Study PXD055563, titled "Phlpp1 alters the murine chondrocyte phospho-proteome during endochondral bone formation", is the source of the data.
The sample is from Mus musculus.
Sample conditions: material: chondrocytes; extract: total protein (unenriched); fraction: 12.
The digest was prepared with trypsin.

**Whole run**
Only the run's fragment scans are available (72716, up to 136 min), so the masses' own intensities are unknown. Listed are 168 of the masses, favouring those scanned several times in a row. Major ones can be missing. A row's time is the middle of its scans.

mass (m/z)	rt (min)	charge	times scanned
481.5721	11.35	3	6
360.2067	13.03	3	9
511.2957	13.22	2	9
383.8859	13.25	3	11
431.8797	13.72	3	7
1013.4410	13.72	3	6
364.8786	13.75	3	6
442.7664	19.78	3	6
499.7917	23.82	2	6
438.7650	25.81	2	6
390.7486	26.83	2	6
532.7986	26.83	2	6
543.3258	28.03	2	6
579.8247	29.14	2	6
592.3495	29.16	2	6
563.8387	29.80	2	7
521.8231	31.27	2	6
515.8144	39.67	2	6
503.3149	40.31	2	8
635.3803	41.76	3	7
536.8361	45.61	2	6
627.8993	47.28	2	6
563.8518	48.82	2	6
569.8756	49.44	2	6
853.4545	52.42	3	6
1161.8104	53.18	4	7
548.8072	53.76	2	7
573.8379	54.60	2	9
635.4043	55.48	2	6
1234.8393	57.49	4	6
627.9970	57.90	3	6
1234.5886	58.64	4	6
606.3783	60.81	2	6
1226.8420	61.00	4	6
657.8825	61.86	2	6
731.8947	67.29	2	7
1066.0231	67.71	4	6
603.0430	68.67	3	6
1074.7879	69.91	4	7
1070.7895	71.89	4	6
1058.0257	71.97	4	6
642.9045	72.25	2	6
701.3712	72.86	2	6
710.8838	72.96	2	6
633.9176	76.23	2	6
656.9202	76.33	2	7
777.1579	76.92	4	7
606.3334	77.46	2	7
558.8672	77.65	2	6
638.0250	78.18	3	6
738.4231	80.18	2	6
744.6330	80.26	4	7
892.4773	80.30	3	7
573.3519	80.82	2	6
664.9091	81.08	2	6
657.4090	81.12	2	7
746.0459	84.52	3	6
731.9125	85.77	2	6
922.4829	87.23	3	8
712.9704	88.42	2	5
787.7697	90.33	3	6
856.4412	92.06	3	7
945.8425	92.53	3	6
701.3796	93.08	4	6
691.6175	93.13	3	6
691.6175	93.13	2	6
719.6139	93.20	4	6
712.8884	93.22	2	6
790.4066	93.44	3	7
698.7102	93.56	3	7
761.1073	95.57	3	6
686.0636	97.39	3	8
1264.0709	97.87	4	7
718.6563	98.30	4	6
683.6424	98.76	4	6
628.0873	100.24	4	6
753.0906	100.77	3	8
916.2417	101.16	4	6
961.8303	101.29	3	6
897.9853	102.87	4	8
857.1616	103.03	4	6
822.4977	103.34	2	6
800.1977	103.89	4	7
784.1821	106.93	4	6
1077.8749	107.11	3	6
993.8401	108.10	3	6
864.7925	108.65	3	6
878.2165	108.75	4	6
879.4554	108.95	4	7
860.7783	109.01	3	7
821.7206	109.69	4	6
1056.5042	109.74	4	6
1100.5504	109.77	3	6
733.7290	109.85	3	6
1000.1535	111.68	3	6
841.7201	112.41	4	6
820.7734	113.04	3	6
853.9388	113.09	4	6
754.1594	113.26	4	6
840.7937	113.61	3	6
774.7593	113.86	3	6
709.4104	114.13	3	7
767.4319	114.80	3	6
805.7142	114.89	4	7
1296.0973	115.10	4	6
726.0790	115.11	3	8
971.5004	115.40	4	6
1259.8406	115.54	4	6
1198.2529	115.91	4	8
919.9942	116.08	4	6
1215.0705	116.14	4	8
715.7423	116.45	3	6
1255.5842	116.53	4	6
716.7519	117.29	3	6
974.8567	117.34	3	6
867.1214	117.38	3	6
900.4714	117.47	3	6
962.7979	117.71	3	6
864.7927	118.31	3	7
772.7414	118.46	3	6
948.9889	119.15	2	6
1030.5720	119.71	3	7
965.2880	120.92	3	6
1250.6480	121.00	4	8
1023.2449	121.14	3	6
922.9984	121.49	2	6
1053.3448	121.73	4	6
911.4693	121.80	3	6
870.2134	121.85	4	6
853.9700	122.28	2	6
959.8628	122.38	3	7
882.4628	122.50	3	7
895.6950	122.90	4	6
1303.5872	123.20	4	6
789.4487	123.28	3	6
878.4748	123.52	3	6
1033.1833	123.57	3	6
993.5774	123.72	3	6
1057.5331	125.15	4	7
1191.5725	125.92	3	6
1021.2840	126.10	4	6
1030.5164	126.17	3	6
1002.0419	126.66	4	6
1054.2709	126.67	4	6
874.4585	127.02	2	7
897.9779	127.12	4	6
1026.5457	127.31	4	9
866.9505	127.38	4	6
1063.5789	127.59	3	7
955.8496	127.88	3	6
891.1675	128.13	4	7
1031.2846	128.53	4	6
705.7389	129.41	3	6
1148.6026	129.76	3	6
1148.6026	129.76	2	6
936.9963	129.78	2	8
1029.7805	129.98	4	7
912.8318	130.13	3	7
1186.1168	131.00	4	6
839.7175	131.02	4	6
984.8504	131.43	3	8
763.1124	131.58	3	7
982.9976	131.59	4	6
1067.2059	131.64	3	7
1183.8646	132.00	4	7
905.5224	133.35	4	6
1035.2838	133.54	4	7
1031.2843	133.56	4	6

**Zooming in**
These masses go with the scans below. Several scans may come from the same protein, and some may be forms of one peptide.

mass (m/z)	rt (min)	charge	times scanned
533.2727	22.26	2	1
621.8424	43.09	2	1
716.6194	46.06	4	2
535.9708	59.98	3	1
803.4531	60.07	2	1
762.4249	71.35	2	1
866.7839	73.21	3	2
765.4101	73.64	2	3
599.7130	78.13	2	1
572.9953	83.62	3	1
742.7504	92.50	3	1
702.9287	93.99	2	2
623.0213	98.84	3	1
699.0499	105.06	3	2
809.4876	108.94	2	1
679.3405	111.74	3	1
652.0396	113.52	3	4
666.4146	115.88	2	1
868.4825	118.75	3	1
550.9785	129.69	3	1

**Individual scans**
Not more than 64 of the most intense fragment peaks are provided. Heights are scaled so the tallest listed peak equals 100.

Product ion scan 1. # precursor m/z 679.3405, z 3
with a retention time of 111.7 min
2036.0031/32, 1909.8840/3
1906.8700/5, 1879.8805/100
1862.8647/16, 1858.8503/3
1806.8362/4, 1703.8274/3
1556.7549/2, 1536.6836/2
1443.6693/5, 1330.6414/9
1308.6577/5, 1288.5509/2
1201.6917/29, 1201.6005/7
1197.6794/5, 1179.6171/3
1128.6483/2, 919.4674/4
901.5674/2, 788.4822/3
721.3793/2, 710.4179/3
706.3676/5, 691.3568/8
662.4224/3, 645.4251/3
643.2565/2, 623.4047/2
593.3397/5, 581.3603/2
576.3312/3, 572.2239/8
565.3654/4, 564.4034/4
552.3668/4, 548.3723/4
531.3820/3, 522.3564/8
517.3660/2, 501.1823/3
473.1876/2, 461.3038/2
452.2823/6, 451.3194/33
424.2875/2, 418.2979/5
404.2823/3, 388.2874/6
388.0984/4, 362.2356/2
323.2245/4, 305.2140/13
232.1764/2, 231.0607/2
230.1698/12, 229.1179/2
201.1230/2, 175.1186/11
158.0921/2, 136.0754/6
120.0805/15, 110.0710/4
Candidate peptides:
#1 (+304.21)-GAGTDEAC(+57.02)LIEIFASR + a sodium ion in place of a proton (+21.982 Da) (site open) - 40%
#2 none of these - 60%
Source protein: Annexin A11 (Anxa11, P97384), if the peptide is right
Explained peaks: 120.0805 (imm. F) | 158.0921 (y1-NH3) | 175.1186 (y1) | 305.2140 (whole tag) | 362.2356 (b1) | 593.3397 (y5) | 706.3676 (b5) | 1179.6171 (y10) | 1330.6414 (y11) | 1443.6693 (b11) | 1556.7549 (b12) | 1703.8274 (b13) | 2036.0031 (precursor)

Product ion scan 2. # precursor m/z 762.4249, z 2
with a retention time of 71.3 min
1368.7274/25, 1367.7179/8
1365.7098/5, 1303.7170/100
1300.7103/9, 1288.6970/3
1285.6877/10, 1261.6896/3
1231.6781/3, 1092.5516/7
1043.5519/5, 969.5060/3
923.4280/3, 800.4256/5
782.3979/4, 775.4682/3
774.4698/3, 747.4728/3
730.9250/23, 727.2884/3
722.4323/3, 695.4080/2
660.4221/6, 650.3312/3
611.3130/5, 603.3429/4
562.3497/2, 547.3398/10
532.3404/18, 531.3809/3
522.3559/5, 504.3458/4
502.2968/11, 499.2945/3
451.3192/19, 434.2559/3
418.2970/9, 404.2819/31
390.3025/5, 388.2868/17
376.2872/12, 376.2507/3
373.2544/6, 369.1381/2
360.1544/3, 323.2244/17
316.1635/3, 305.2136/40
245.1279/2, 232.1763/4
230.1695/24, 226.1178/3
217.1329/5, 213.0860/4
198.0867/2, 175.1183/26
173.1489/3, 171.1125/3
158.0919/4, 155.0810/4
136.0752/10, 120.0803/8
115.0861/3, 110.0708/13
Candidate peptides:
#1 (+304.21)-LLENM(+15.99)TEVVR - 90%
Source protein: Pyridoxal-dependent decarboxylase domain-containing protein 1 (Pdxdc1, Q99K01)
Explained peaks: 158.0919 (y1-NH3) | 175.1183 (y1) | 305.2136 (whole tag) | 373.2544 (y3) | 390.3025 (a1) | 418.2970 (b1) | 502.2968 (y4) | 531.3809 (b2) | 603.3429 (y5) | 660.4221 (b3) | 774.4698 (b4) | 800.4256 (y7-CH4SO)

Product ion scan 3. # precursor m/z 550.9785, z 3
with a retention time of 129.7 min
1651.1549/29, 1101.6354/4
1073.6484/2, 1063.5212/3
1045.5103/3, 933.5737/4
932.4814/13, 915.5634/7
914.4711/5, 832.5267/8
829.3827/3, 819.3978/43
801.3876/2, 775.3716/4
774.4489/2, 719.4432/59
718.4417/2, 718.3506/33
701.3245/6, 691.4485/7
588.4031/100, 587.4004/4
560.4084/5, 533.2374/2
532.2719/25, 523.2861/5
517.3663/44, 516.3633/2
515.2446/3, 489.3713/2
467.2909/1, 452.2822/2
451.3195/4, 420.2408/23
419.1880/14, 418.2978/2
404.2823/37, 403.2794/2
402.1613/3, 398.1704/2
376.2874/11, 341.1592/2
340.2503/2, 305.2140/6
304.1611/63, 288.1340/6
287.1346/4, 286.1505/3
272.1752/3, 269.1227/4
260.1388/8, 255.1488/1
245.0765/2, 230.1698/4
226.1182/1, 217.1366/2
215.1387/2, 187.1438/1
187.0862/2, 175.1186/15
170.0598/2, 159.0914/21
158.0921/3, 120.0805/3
Candidate peptides:
#1 (+304.21)-VLAMLTWLDER - 99%
Source protein: Beta-1,3-galactosyltransferase 6 (B3galt6, Q91Z92)
Explained peaks: 158.0921 (y1-NH3) | 159.0914 (imm. W) | 175.1186 (y1) | 187.1438 (LT-CO internal) | 215.1387 (LT internal) | 245.0765 (DE internal) | 260.1388 (TW-CO internal) | 286.1505 (y2-H2O) | 287.1346 (y2-NH3) | 288.1340 (TW internal) | 304.1611 (y2) | 305.2140 (whole tag) | 376.2874 (a1) | 402.1613 (y3-NH3) | 404.2823 (b1) | 419.1880 (y3) | 489.3713 (a2) | 515.2446 (y4-NH3) | 517.3663 (b2) | 532.2719 (y4) | 560.4084 (a3) | 588.4031 (b3) | 691.4485 (a4) | 701.3245 (y5-NH3) | 718.3506 (y5) | 719.4432 (b4) | 801.3876 (y6-H2O) | 819.3978 (y6) | 832.5267 (b5) | 914.4711 (y7-H2O) | 915.5634 (b6-H2O) | 932.4814 (y7) | 933.5737 (b6) | 1045.5103 (y8-H2O) | 1063.5212 (y8) | 1101.6354 (b7-H2O)

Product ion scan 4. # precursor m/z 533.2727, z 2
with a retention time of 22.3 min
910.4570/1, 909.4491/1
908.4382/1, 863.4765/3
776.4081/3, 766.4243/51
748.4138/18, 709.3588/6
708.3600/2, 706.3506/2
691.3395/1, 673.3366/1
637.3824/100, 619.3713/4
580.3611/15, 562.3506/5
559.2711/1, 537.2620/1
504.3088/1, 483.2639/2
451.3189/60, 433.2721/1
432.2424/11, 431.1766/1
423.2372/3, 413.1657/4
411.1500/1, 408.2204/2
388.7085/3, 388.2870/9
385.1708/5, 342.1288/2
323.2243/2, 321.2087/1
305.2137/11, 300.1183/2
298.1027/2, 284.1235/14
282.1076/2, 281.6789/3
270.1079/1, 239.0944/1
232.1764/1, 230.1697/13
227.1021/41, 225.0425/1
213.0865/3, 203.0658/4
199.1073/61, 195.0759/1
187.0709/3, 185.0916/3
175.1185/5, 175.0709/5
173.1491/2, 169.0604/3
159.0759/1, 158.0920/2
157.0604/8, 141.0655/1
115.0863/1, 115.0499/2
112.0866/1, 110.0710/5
Candidate peptides:
#1 SDPEGEK(+304.21) - 98%
Source protein: Pyridoxal-dependent decarboxylase domain-containing protein 1 (Pdxdc1, Q99K01)
Explained peaks: 159.0759 (EG-CO internal) | 169.0604 (EG-H2O internal) | 175.0709 (a2) | 185.0916 (DP-CO internal) | 187.0709 (EG internal) | 199.1073 (PE-CO internal) | 203.0658 (b2) | 213.0865 (DP internal) | 227.1021 (PE internal) | 282.1076 (b3-H2O) | 284.1235 (PEG internal) | 300.1183 (b3) | 305.2137 (whole tag) | 342.1288 (DPE internal) | 411.1500 (b4-H2O) | 413.1657 (PEGE internal) | 423.2372 (y5-H2O++) | 432.2424 (y5++) | 451.3189 (y1) | 562.3506 (y2-H2O) | 580.3611 (y2) | 619.3713 (y3-H2O) | 637.3824 (y3) | 748.4138 (y4-H2O) | 766.4243 (y4) | 863.4765 (y5)

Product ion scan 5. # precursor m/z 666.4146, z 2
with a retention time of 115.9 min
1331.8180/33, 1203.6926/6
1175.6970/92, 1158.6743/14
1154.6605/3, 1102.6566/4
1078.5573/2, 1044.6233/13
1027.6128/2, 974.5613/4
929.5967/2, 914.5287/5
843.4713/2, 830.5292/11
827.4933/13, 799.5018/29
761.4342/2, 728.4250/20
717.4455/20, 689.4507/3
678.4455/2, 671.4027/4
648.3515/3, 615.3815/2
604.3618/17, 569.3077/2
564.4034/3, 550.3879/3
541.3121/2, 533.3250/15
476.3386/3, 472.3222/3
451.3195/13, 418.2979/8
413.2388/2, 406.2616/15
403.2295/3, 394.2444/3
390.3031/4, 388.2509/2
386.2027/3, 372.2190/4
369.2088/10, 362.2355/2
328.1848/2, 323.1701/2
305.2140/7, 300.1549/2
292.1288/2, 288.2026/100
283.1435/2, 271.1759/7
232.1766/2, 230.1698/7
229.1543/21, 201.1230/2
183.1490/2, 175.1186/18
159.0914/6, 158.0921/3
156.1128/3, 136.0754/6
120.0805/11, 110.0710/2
Candidate peptides:
#1 (+304.21)-LDAILVDLR - 99%
Source protein: Beta-1,3-galactosyltransferase 6 (B3galt6, Q91Z92)
Explained peaks: 158.0921 (y1-NH3) | 175.1186 (y1) | 271.1759 (y2-NH3) | 288.2026 (y2) | 300.1549 (DAI internal) | 305.2140 (whole tag) | 328.1848 (LVD internal) | 386.2027 (y3-NH3) | 390.3031 (a1) | 403.2295 (y3) | 413.2388 (DAIL internal) | 418.2979 (b1) | 533.3250 (b2) | 604.3618 (b3) | 615.3815 (y5) | 689.4507 (a4) | 717.4455 (b4) | 799.5018 (y7) | 830.5292 (b5) | 914.5287 (y8) | 929.5967 (b6) | 1044.6233 (b7) | 1331.8180 (precursor)

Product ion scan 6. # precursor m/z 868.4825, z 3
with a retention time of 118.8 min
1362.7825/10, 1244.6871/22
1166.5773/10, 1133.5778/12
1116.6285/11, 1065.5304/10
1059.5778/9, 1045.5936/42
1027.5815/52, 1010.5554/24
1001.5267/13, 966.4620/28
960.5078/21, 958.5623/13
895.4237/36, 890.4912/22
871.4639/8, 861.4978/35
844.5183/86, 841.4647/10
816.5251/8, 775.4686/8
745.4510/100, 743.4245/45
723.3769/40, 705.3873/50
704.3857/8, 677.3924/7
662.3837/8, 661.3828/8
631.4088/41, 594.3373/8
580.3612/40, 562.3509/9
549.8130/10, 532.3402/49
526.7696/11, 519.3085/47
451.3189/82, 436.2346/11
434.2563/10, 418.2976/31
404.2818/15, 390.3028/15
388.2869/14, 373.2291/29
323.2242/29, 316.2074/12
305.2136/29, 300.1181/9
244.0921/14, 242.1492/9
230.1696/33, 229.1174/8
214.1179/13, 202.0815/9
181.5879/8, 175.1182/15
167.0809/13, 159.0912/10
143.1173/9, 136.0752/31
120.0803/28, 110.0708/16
Candidate peptides:
#1 (+304.21)-INVNVNSAAGLLDQFYEK(+304.21) - 99%
Source protein: Sushi repeat-containing protein SRPX2 (Srpx2, Q8R054)
Explained peaks: 120.0803 (imm. F) | 136.0752 (imm. Y) | 202.0815 (NS internal) | 214.1179 (NV internal) | 229.1174 (LD internal) | 242.1492 (AGL internal) | 244.0921 (DQ internal) | 305.2136 (whole tag) | 390.3028 (a1) | 418.2976 (b1) | 451.3189 (y1) | 532.3402 (b2) | 562.3509 (y2-H2O) | 580.3612 (y2) | 631.4088 (b3) | 743.4245 (y3) | 745.4510 (b4) | 816.5251 (a5) | 844.5183 (b5) | 871.4639 (y13-H2O++) | 890.4912 (y4) | 958.5623 (b6) | 1001.5267 (y5-NH3) | 1027.5815 (b7-H2O) | 1045.5936 (b7) | 1116.6285 (b8) | 1133.5778 (y6) | 1244.6871 (b10)

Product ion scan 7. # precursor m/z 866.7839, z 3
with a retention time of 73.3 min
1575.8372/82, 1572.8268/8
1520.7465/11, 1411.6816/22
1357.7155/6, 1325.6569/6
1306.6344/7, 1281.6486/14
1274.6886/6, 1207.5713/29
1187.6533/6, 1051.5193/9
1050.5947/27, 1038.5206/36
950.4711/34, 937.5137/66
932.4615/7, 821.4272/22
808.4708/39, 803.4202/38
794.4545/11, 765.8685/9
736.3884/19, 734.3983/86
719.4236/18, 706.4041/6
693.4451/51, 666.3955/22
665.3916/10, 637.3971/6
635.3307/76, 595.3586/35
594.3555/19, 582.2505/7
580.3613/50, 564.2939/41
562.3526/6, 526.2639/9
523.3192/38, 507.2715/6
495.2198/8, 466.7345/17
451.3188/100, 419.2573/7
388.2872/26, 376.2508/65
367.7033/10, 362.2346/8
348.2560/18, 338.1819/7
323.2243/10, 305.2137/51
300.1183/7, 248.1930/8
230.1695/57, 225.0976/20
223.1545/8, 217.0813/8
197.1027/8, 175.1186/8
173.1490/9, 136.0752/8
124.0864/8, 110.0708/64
Candidate peptides:
#1 (+304.21)-GSDAVSETSSVSHIEDLEK(+304.21) - 99%
Source protein: Pyridoxal-dependent decarboxylase domain-containing protein 1 (Pdxdc1, Q99K01)
Explained peaks: 110.0708 (imm. H) | 197.1027 (SH-CO internal) | 217.0813 (SE internal) | 225.0976 (SH internal) | 305.2137 (whole tag) | 338.1819 (SHI internal) | 362.2346 (b1) | 451.3188 (y1) | 495.2198 (HIED internal) | 562.3526 (y2-H2O) | 564.2939 (b3) | 580.3613 (y2) | 635.3307 (b4) | 693.4451 (y3) | 706.4041 (a5) | 734.3983 (b5) | 765.8685 (b13-H2O++) | 803.4202 (b6-H2O) | 808.4708 (y4) | 821.4272 (b6) | 932.4615 (b7-H2O) | 937.5137 (y5) | 950.4711 (b7) | 1050.5947 (y6) | 1051.5193 (b8) | 1187.6533 (y7) | 1207.5713 (b10-H2O) | 1274.6886 (y8) | 1306.6344 (b11-H2O) | 1411.6816 (b12)

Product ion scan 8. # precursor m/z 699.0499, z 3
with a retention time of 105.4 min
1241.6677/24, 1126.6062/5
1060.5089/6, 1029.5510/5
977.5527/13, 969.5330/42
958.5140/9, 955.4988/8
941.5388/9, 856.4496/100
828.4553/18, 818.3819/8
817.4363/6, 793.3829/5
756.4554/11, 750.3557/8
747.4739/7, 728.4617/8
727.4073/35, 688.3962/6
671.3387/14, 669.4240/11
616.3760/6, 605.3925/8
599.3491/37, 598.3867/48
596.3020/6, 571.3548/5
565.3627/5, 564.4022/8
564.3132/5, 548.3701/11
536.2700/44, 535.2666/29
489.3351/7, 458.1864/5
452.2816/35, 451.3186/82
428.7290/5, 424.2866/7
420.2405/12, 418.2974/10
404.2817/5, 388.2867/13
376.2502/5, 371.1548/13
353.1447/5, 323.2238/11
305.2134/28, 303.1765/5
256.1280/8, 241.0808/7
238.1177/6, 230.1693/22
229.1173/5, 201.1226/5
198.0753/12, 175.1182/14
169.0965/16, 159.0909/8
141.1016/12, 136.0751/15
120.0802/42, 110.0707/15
Candidate peptides:
#1 (+304.21)-FFQELPASDSAFK(+304.21) - 99%
Source protein: Pyridoxal-dependent decarboxylase domain-containing protein 1 (Pdxdc1, Q99K01)
Explained peaks: 120.0802 (imm. F) | 141.1016 (PA-CO internal) | 169.0965 (PA internal) | 238.1177 (PAS-H2O internal) | 256.1280 (PAS internal) | 305.2134 (whole tag) | 371.1548 (PASD internal) | 424.2866 (a1) | 451.3186 (y1) | 452.2816 (b1) | 458.1864 (PASDS internal) | 571.3548 (a2) | 598.3867 (y2) | 599.3491 (b2) | 669.4240 (y3) | 727.4073 (b3) | 756.4554 (y4) | 828.4553 (a4) | 856.4496 (b4) | 941.5388 (a5) | 958.5140 (y6) | 969.5330 (b5) | 1029.5510 (y7) | 1126.6062 (y8)

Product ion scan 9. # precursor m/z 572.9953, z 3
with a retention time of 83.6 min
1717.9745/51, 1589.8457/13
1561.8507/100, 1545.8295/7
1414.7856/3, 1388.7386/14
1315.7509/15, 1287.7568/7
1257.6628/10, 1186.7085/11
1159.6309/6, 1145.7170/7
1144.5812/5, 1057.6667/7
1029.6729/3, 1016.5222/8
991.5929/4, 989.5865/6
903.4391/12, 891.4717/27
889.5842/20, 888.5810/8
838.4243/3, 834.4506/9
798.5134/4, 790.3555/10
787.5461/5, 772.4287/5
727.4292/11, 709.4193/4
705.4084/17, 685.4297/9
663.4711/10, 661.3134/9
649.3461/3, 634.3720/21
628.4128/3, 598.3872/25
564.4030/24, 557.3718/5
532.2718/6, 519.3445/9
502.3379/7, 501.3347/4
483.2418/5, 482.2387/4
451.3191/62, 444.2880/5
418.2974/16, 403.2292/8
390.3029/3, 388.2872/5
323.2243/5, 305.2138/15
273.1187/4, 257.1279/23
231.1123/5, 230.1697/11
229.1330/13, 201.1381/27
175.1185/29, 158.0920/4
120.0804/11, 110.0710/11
Candidate peptides:
#1 (+304.21)-LTN(+0.98)AEGVEFK(+304.21) - 99%
Source protein: Signal recognition particle subunit SRP72 (Srp72, F8VQC1)
Explained peaks: 120.0804 (imm. F) | 305.2138 (whole tag) | 390.3029 (a1) | 418.2974 (b1) | 451.3191 (y1) | 501.3347 (b2-H2O) | 519.3445 (b2) | 598.3872 (y2) | 634.3720 (b3) | 705.4084 (b4) | 709.4193 (y3-H2O) | 727.4292 (y3) | 834.4506 (b5) | 891.4717 (b6)

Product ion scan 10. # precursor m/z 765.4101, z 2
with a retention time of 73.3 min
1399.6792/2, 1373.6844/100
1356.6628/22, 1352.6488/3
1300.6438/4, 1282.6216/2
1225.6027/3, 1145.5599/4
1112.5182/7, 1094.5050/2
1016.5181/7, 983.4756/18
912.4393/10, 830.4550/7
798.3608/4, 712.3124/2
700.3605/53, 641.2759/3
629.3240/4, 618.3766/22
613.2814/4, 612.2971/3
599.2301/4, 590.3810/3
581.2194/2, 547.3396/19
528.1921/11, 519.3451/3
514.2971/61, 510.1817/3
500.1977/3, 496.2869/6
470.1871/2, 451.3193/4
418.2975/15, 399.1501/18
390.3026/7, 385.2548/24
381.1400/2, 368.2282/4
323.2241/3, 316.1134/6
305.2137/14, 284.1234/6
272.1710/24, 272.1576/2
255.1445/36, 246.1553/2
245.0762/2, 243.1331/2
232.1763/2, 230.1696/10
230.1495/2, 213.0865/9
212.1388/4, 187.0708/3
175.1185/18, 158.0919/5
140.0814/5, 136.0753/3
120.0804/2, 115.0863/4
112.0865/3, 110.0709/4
Candidate peptides:
#1 (+304.21)-LEAPDADELPR - 99%
Source protein: Aconitate hydratase, mitochondrial (Aco2, Q99KI0)
Explained peaks: 112.0865 (imm. R-NH3) | 158.0919 (y1-NH3) | 175.1185 (y1) | 187.0708 (DA internal) | 213.0865 (PD internal) | 243.1331 (EL internal) | 245.0762 (DE internal) | 255.1445 (y2-NH3) | 272.1710 (y2) | 284.1234 (APD internal) | 305.2137 (whole tag) | 316.1134 (ADE internal) | 368.2282 (y3-NH3) | 385.2548 (y3) | 390.3026 (a1) | 399.1501 (PDAD internal) | 418.2975 (b1) | 496.2869 (y4-H2O) | 514.2971 (y4) | 519.3451 (a2) | 528.1921 (PDADE internal) | 547.3396 (b2) | 590.3810 (a3) | 612.2971 (y5-NH3) | 618.3766 (b3) | 629.3240 (y5) | 641.2759 (PDADEL internal) | 700.3605 (y6) | 798.3608 (y7-NH3) | 830.4550 (b5) | 912.4393 (y8) | 983.4756 (y9) | 1016.5181 (b7) | 1094.5050 (y10-H2O) | 1112.5182 (y10) | 1145.5599 (b8)

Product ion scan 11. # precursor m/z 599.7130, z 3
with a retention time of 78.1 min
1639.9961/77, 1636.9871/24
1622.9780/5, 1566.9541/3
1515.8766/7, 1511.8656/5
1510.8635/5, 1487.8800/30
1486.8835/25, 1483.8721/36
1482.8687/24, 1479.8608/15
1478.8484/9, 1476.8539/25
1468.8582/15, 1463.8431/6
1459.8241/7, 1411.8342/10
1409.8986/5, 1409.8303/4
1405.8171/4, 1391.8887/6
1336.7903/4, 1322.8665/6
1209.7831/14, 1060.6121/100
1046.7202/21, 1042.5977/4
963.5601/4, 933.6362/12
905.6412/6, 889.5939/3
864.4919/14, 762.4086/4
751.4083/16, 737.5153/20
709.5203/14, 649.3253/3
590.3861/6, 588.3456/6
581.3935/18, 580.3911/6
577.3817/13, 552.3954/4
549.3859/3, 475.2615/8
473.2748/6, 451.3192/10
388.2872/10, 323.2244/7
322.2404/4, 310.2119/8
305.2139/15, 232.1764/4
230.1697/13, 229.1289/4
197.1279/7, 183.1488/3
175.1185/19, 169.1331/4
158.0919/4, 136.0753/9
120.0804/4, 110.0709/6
Candidate peptides:
#1 (+304.21)-K(+304.21)PVIYLSAAAR - 99%
Source protein: Pyridoxal-dependent decarboxylase domain-containing protein 1 (Pdxdc1, Q99K01)
Explained peaks: 136.0753 (imm. Y) | 158.0919 (y1-NH3) | 175.1185 (y1) | 229.1289 (y2-NH3) | 305.2139 (whole tag) | 310.2119 (PVI internal) | 473.2748 (y9-H2O++) | 475.2615 (y5) | 588.3456 (y6) | 709.5203 (a1) | 737.5153 (b1) | 751.4083 (y7) | 864.4919 (y8) | 905.6412 (a3) | 933.6362 (b3) | 963.5601 (y9) | 1042.5977 (y10-H2O) | 1046.7202 (b4) | 1060.6121 (y10) | 1209.7831 (b5) | 1322.8665 (b6) | 1391.8887 (b7-H2O) | 1409.8986 (b7)

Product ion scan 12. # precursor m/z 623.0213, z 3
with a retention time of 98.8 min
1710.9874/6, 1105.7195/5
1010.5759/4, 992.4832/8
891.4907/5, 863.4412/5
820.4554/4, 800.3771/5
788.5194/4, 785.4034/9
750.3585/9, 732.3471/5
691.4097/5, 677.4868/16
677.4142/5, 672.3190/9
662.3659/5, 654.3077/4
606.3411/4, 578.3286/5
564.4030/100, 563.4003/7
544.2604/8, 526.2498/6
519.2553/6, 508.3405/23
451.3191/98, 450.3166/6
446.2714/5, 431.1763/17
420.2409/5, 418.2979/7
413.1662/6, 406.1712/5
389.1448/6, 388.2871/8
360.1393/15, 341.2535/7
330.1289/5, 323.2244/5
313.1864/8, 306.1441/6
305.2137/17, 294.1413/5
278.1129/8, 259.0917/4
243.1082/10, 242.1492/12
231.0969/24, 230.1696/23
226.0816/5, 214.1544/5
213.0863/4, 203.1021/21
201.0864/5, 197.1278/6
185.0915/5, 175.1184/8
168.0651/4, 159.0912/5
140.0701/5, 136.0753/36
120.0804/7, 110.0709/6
Candidate peptides:
#1 TEEALQLYNQIIK(+304.21) - 99%
Source protein: Signal recognition particle subunit SRP72 (Srp72, F8VQC1)
Explained peaks: 136.0753 (imm. Y) | 201.0864 (EA internal) | 203.1021 (a2) | 213.0863 (b2-H2O) | 214.1544 (LQ-CO internal) | 231.0969 (b2) | 242.1492 (LQ internal) | 243.1082 (NQ internal) | 259.0917 (EE internal) | 278.1129 (YN internal) | 305.2137 (whole tag) | 313.1864 (ALQ internal) | 330.1289 (EEA internal) | 360.1393 (b3) | 406.1712 (YNQ internal) | 413.1662 (b4-H2O) | 431.1763 (b4) | 451.3191 (y1) | 519.2553 (QLYN internal) | 526.2498 (b5-H2O) | 544.2604 (b5) | 564.4030 (y2) | 654.3077 (b6-H2O) | 672.3190 (b6) | 677.4868 (y3) | 785.4034 (b7) | 788.5194 (y4-NH3)

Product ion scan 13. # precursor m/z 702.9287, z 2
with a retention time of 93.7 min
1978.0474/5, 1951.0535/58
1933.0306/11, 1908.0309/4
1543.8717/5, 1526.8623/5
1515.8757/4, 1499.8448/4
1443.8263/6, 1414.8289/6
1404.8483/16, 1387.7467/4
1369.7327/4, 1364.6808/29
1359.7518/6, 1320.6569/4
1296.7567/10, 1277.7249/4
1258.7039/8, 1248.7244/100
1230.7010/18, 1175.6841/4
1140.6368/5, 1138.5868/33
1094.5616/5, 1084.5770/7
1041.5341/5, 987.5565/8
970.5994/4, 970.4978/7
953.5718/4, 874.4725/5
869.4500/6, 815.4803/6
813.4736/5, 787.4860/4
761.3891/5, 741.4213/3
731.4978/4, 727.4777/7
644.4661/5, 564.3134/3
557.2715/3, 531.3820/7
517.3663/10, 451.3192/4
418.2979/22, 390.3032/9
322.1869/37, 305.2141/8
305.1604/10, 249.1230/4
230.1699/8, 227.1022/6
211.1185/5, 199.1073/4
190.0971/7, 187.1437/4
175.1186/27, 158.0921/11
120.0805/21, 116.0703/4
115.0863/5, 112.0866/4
Candidate peptides:
#1 (+304.21)-LLISLSQGNR - 99%
Source protein: Annexin A11 (Anxa11, P97384)
Explained peaks: 112.0866 (imm. R-NH3) | 158.0921 (y1-NH3) | 175.1186 (y1) | 305.2141 (whole tag) | 390.3032 (a1) | 418.2979 (b1) | 531.3820 (b2) | 644.4661 (b3) | 731.4978 (b4) | 761.3891 (y7) | 874.4725 (y8) | 987.5565 (y9) | 1404.8483 (precursor)
Probably mixed in: (+304.21)-LVARPEPATGFTLEFR/3 at m/z 703.40, with 322.1869 (y2) | 517.3663 (b2) | 564.3134 (y4) | 869.4500 (y7) | 970.4978 (y8) | 970.5994 (b6) | 1041.5341 (y9) | 1138.5868 (y10) | 1296.7567 (b10) | 1364.6808 (y12) | 1443.8263 (b11)

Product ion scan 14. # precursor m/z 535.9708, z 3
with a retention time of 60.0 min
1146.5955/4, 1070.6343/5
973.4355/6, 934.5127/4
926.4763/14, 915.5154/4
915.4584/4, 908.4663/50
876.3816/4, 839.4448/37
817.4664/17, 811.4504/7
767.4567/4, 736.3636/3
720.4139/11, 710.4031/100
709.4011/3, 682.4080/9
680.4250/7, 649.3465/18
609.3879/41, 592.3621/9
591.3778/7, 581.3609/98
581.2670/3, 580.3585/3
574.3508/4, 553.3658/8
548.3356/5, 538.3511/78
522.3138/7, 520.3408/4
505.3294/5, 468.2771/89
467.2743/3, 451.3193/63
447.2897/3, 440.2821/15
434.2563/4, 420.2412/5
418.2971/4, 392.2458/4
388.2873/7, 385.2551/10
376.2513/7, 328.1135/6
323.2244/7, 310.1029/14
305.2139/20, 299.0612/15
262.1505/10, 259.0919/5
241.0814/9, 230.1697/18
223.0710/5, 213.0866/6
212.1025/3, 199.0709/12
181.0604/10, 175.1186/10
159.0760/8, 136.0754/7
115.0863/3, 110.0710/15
Candidate peptides:
#1 (+304.21)-YIEESAASK(+304.21) - 99%
Source protein: Mitochondrial proton/calcium exchanger protein (Letm1, Q9Z2I0)
Explained peaks: 136.0754 (imm. Y) | 159.0760 (SA internal) | 241.0814 (EE-H2O internal) | 259.0919 (EE internal) | 305.2139 (whole tag) | 440.2821 (a1) | 451.3193 (y1) | 468.2771 (b1) | 520.3408 (y2-H2O) | 538.3511 (y2) | 553.3658 (a2) | 581.3609 (b2) | 591.3778 (y3-H2O) | 592.3621 (y3-NH3) | 609.3879 (y3) | 680.4250 (y4) | 682.4080 (a3) | 710.4031 (b3) | 767.4567 (y5) | 811.4504 (a4) | 839.4448 (b4) | 908.4663 (b5-H2O) | 926.4763 (b5)

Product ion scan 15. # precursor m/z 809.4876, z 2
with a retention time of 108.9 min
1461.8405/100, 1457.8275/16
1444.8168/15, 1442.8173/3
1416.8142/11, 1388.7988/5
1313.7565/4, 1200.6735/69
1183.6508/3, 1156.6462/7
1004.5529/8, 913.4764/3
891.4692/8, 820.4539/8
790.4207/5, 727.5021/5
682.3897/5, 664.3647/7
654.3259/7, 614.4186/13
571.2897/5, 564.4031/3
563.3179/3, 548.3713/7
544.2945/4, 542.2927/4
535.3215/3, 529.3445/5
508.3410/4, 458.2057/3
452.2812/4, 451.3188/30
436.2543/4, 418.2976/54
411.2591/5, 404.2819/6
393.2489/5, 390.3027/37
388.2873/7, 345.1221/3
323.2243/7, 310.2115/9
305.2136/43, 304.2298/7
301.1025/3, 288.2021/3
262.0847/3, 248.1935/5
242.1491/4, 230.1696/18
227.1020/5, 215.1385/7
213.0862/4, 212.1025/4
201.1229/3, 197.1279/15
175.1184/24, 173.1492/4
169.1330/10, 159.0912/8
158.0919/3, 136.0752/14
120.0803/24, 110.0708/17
Candidate peptides:
#1 (+304.21)-LPVLTC(+57.02)TLQLR - 99%
Source protein: Pyridoxal-dependent decarboxylase domain-containing protein 1 (Pdxdc1, Q99K01)
Explained peaks: 158.0919 (y1-NH3) | 175.1184 (y1) | 288.2021 (y2) | 305.2136 (whole tag) | 310.2115 (PVL internal) | 390.3027 (a1) | 411.2591 (PVLT internal) | 418.2976 (b1) | 529.3445 (y4) | 571.2897 (PVLTC(+57.02) internal) | 614.4186 (b3) | 727.5021 (b4) | 790.4207 (y6) | 891.4692 (y7) | 1004.5529 (y8) | 1183.6508 (y10-NH3) | 1200.6735 (y10)

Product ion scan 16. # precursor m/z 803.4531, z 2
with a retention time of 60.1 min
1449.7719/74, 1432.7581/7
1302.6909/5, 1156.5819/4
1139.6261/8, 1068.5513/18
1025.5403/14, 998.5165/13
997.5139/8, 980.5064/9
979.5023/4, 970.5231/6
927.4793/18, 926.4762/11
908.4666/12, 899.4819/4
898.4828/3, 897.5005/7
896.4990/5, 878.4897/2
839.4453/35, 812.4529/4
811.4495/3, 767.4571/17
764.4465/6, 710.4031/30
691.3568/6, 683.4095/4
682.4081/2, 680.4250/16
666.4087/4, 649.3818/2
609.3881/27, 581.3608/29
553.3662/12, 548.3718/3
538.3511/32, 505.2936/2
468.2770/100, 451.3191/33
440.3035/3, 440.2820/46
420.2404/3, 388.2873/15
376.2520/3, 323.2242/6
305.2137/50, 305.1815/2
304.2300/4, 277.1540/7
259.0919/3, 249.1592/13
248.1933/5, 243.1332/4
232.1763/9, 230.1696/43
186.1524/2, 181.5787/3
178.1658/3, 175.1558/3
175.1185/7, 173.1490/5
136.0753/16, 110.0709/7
Same neutral mass as scan 14, at another charge and at about the same time. Recurring here: scan 14's b3, b4, b5, y1, y2, y3, y4 and y5.
Candidate peptides:
#1 (+304.21)-YIEESAASK(+304.21) - 99%
Source protein: Mitochondrial proton/calcium exchanger protein (Letm1, Q9Z2I0)
Explained peaks: 136.0753 (imm. Y) | 243.1332 (IE internal) | 259.0919 (EE internal) | 305.2137 (whole tag) | 440.2820 (a1) | 451.3191 (y1) | 468.2770 (b1) | 538.3511 (y2) | 553.3662 (a2) | 581.3608 (b2) | 609.3881 (y3) | 680.4250 (y4) | 682.4081 (a3) | 710.4031 (b3) | 767.4571 (y5) | 811.4495 (a4) | 839.4453 (b4) | 878.4897 (y6-H2O) | 896.4990 (y6) | 898.4828 (a5) | 908.4666 (b5-H2O) | 926.4762 (b5) | 979.5023 (b6-H2O) | 997.5139 (b6) | 1025.5403 (y7) | 1068.5513 (b7)

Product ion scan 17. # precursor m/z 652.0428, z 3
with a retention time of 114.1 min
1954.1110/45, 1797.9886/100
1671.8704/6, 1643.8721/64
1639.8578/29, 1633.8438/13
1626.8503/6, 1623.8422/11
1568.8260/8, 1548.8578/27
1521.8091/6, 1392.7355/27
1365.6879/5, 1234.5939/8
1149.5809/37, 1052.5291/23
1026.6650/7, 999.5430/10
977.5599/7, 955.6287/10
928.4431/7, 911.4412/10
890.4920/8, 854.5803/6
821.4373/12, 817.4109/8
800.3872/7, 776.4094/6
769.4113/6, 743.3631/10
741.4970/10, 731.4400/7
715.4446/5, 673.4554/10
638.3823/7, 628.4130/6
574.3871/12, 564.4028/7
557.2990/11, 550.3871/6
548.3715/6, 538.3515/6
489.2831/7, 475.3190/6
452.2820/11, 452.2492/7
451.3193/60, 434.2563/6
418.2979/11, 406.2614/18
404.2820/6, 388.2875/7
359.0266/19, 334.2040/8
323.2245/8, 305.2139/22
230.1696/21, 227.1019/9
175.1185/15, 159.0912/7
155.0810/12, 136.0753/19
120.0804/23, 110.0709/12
Candidate peptides:
#1 (+304.21)-HDADGQATLLNLLLR - 90%
Source protein: 26S proteasome non-ATPase regulatory subunit 3 (Psmd3, P14685)
Explained peaks: 110.0709 (imm. H) | 175.1185 (y1) | 305.2139 (whole tag) | 557.2990 (b2) | 628.4130 (y5) | 741.4970 (y6) | 743.3631 (b4) | 800.3872 (b5) | 854.5803 (y7) | 890.4920 (b14++) | 928.4431 (b6) | 955.6287 (y8) | 977.5599 (precursor++) | 1026.6650 (y9) | 1954.1110 (precursor)

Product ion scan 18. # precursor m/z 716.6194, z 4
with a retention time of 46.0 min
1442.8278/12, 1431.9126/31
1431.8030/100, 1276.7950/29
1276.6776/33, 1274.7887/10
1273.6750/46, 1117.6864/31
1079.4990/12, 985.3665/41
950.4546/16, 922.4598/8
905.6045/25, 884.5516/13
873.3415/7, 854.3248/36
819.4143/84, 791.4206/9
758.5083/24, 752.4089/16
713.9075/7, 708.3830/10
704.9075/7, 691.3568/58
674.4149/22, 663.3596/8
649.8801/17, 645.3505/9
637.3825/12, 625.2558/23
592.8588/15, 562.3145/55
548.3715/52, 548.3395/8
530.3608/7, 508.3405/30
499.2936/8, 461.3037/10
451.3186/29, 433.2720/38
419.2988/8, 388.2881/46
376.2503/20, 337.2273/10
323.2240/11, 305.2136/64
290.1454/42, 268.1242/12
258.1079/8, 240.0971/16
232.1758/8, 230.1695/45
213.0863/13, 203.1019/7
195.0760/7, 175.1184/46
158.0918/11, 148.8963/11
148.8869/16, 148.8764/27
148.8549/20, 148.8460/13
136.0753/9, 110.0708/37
Candidate peptides:
#1 (+304.21)-QEEQMETEQQNK(+304.21)DEGK(+304.21) - 99%
Source protein: PC4 and SFRS1-interacting protein (Psip1, Q99JF8)
Explained peaks: 305.2136 (whole tag) | 433.2720 (b1) | 451.3186 (y1) | 508.3405 (y2) | 562.3145 (b2) | 592.8588 (y5++) | 637.3825 (y3) | 649.8801 (y6++) | 663.3596 (a3) | 691.3568 (b3) | 704.9075 (y7-H2O++) | 713.9075 (y7++) | 752.4089 (y4) | 791.4206 (a4) | 819.4143 (b4) | 922.4598 (a5) | 950.4546 (b5) | 1079.4990 (b6)

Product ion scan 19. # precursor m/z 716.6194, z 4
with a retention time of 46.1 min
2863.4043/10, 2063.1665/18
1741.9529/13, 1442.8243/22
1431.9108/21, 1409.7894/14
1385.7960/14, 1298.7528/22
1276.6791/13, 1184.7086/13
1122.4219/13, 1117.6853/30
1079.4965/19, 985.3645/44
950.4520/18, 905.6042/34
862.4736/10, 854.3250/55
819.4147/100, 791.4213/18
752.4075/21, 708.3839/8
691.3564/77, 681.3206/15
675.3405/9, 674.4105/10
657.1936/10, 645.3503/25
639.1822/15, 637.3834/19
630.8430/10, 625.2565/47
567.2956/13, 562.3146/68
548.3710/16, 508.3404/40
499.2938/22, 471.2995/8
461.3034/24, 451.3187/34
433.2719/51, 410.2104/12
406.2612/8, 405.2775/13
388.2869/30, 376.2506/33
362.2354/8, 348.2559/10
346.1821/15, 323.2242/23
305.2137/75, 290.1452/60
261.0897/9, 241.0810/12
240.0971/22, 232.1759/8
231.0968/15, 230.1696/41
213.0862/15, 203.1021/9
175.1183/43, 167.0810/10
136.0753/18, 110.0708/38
The same precursor as scan 18 and at about the same time. Recurring here: that scan's b3, b4, b5, b6, y1, y2, y3 and y4.
Candidate peptides:
#1 (+304.21)-QEEQMETEQQNK(+304.21)DEGK(+304.21) - 99%
Source protein: PC4 and SFRS1-interacting protein (Psip1, Q99JF8)
Explained peaks: 305.2137 (whole tag) | 405.2775 (a1) | 433.2719 (b1) | 451.3187 (y1) | 508.3404 (y2) | 562.3146 (b2) | 637.3834 (y3) | 691.3564 (b3) | 752.4075 (y4) | 791.4213 (a4) | 819.4147 (b4) | 950.4520 (b5) | 1079.4965 (b6) | 1184.7086 (y5) | 1298.7528 (y6) | 1409.7894 (y7-NH3)

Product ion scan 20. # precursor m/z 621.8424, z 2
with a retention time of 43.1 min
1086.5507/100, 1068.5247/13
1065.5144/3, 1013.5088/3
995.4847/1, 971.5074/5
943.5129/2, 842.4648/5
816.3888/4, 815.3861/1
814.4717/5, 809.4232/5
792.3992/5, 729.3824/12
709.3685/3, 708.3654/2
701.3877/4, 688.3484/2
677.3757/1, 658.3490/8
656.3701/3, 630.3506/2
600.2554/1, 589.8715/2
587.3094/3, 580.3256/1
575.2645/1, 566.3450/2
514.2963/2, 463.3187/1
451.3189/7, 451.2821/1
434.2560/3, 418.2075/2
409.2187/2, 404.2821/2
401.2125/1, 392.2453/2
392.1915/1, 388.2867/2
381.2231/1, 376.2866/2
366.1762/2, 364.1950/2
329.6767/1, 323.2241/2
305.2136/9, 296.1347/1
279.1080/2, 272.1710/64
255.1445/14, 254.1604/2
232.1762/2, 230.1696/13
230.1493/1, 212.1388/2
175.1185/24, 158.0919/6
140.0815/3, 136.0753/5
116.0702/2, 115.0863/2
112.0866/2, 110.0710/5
Candidate peptides:
#1 (+304.21)-EH(+15.99)AALEPR - 90%
Source protein: Aconitate hydratase, mitochondrial (Aco2, Q99KI0)
Explained peaks: 110.0710 (imm. H) | 112.0866 (imm. R-NH3) | 158.0919 (y1-NH3) | 175.1185 (y1) | 254.1604 (y2-H2O) | 255.1445 (y2-NH3) | 272.1710 (y2) | 296.1347 (H(+15.99)AA internal) | 305.2136 (whole tag) | 401.2125 (y3) | 409.2187 (H(+15.99)AAL internal) | 434.2560 (b1) | 514.2963 (y4) | 587.3094 (b2) | 630.3506 (a3) | 656.3701 (y6) | 658.3490 (b3) | 701.3877 (a4) | 729.3824 (b4) | 792.3992 (y7-NH3) | 809.4232 (y7) | 814.4717 (a5) | 842.4648 (b5) | 943.5129 (a6) | 971.5074 (b6)

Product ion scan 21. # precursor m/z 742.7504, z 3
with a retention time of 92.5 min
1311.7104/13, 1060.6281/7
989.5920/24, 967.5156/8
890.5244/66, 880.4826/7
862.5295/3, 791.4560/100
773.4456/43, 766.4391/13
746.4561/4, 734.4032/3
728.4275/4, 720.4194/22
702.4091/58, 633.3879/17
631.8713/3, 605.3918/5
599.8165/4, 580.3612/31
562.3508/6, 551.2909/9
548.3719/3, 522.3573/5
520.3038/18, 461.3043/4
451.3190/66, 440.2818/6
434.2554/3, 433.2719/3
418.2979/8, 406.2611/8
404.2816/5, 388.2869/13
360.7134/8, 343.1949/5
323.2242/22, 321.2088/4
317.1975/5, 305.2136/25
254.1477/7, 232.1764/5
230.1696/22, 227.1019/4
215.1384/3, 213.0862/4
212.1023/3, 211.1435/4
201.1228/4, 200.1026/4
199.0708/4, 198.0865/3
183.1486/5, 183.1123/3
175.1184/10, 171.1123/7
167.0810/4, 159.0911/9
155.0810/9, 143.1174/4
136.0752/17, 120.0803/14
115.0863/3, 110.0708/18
Candidate peptides:
#1 (+304.21)-TNLSAVVAAQSNWEK(+304.21) - 99%
Source protein: Signal recognition particle subunit SRP72 (Srp72, F8VQC1)
Explained peaks: 143.1174 (AV-CO internal) | 159.0911 (imm. W) | 171.1123 (AV internal) | 183.1123 (LS-H2O internal) | 200.1026 (AQ internal) | 201.1228 (LS internal) | 305.2136 (whole tag) | 406.2611 (b1) | 451.3190 (y1) | 520.3038 (b2) | 562.3508 (y2-H2O) | 580.3612 (y2) | 605.3918 (a3) | 633.3879 (b3) | 702.4091 (b4-H2O) | 720.4194 (b4) | 766.4391 (y3) | 773.4456 (b5-H2O) | 791.4560 (b5) | 862.5295 (a6) | 880.4826 (y4) | 890.5244 (b6) | 967.5156 (y5) | 989.5920 (b7) | 1060.6281 (b8)

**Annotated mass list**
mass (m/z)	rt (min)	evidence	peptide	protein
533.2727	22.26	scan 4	SDPEGEK(+304.21)	Pdxdc1
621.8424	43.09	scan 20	(+304.21)-EH(+15.99)AALEPR	Aco2
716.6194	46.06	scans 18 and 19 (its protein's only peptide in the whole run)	(+304.21)-QEEQMETEQQNK(+304.21)DEGK(+304.21)	Psip1 (rests on one peptide)
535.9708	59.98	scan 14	(+304.21)-YIEESAASK(+304.21)	Letm1
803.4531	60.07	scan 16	(+304.21)-YIEESAASK(+304.21)	Letm1
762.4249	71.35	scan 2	(+304.21)-LLENM(+15.99)TEVVR	Pdxdc1
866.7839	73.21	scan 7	(+304.21)-GSDAVSETSSVSHIEDLEK(+304.21)	Pdxdc1
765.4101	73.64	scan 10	(+304.21)-LEAPDADELPR	Aco2
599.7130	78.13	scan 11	(+304.21)-K(+304.21)PVIYLSAAAR	Pdxdc1
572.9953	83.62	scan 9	(+304.21)-LTN(+0.98)AEGVEFK(+304.21)	Srp72
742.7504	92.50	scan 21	(+304.21)-TNLSAVVAAQSNWEK(+304.21)	Srp72
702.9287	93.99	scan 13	(+304.21)-LLISLSQGNR	Anxa11
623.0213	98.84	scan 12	TEEALQLYNQIIK(+304.21)	Srp72
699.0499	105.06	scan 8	(+304.21)-FFQELPASDSAFK(+304.21)	Pdxdc1
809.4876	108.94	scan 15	(+304.21)-LPVLTC(+57.02)TLQLR	Pdxdc1
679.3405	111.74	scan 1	(+304.21)-GAGTDEAC(+57.02)LIEIFASR with a sodium ion in place of a proton (+21.982 Da) (unlocalised) (only a guess)	Anxa11, if the peptide is right
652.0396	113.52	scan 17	(+304.21)-HDADGQATLLNLLLR	Psmd3
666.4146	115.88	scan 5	(+304.21)-LDAILVDLR	B3galt6
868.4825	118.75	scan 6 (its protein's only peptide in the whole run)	(+304.21)-INVNVNSAAGLLDQFYEK(+304.21)	Srpx2 (rests on one peptide)
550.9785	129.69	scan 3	(+304.21)-VLAMLTWLDER	B3galt6

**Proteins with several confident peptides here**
- Scans 2, 4, 7, 8, 11 and 15: 6 peptides of Pyridoxal-dependent decarboxylase domain-containing protein 1 (Pdxdc1, Q99K01). These scans cover residues 173-183, 394-406, 486-496, 537-543, 605-614 and 713-731 of its 787 residues.
- Scans 3 and 5: 2 peptides of Beta-1,3-galactosyltransferase 6 (B3galt6, Q91Z92). These scans cover residues 132-142 and 159-167 of its 325 residues.
- Scans 9, 12 and 21: 3 peptides of Signal recognition particle subunit SRP72 (Srp72, F8VQC1). These scans cover residues 149-163, 242-254 and 288-297 of its 671 residues.
- Scans 10 and 20: 2 peptides of Aconitate hydratase, mitochondrial (Aco2, Q99KI0). These scans cover residues 524-534 and 672-679 of its 780 residues.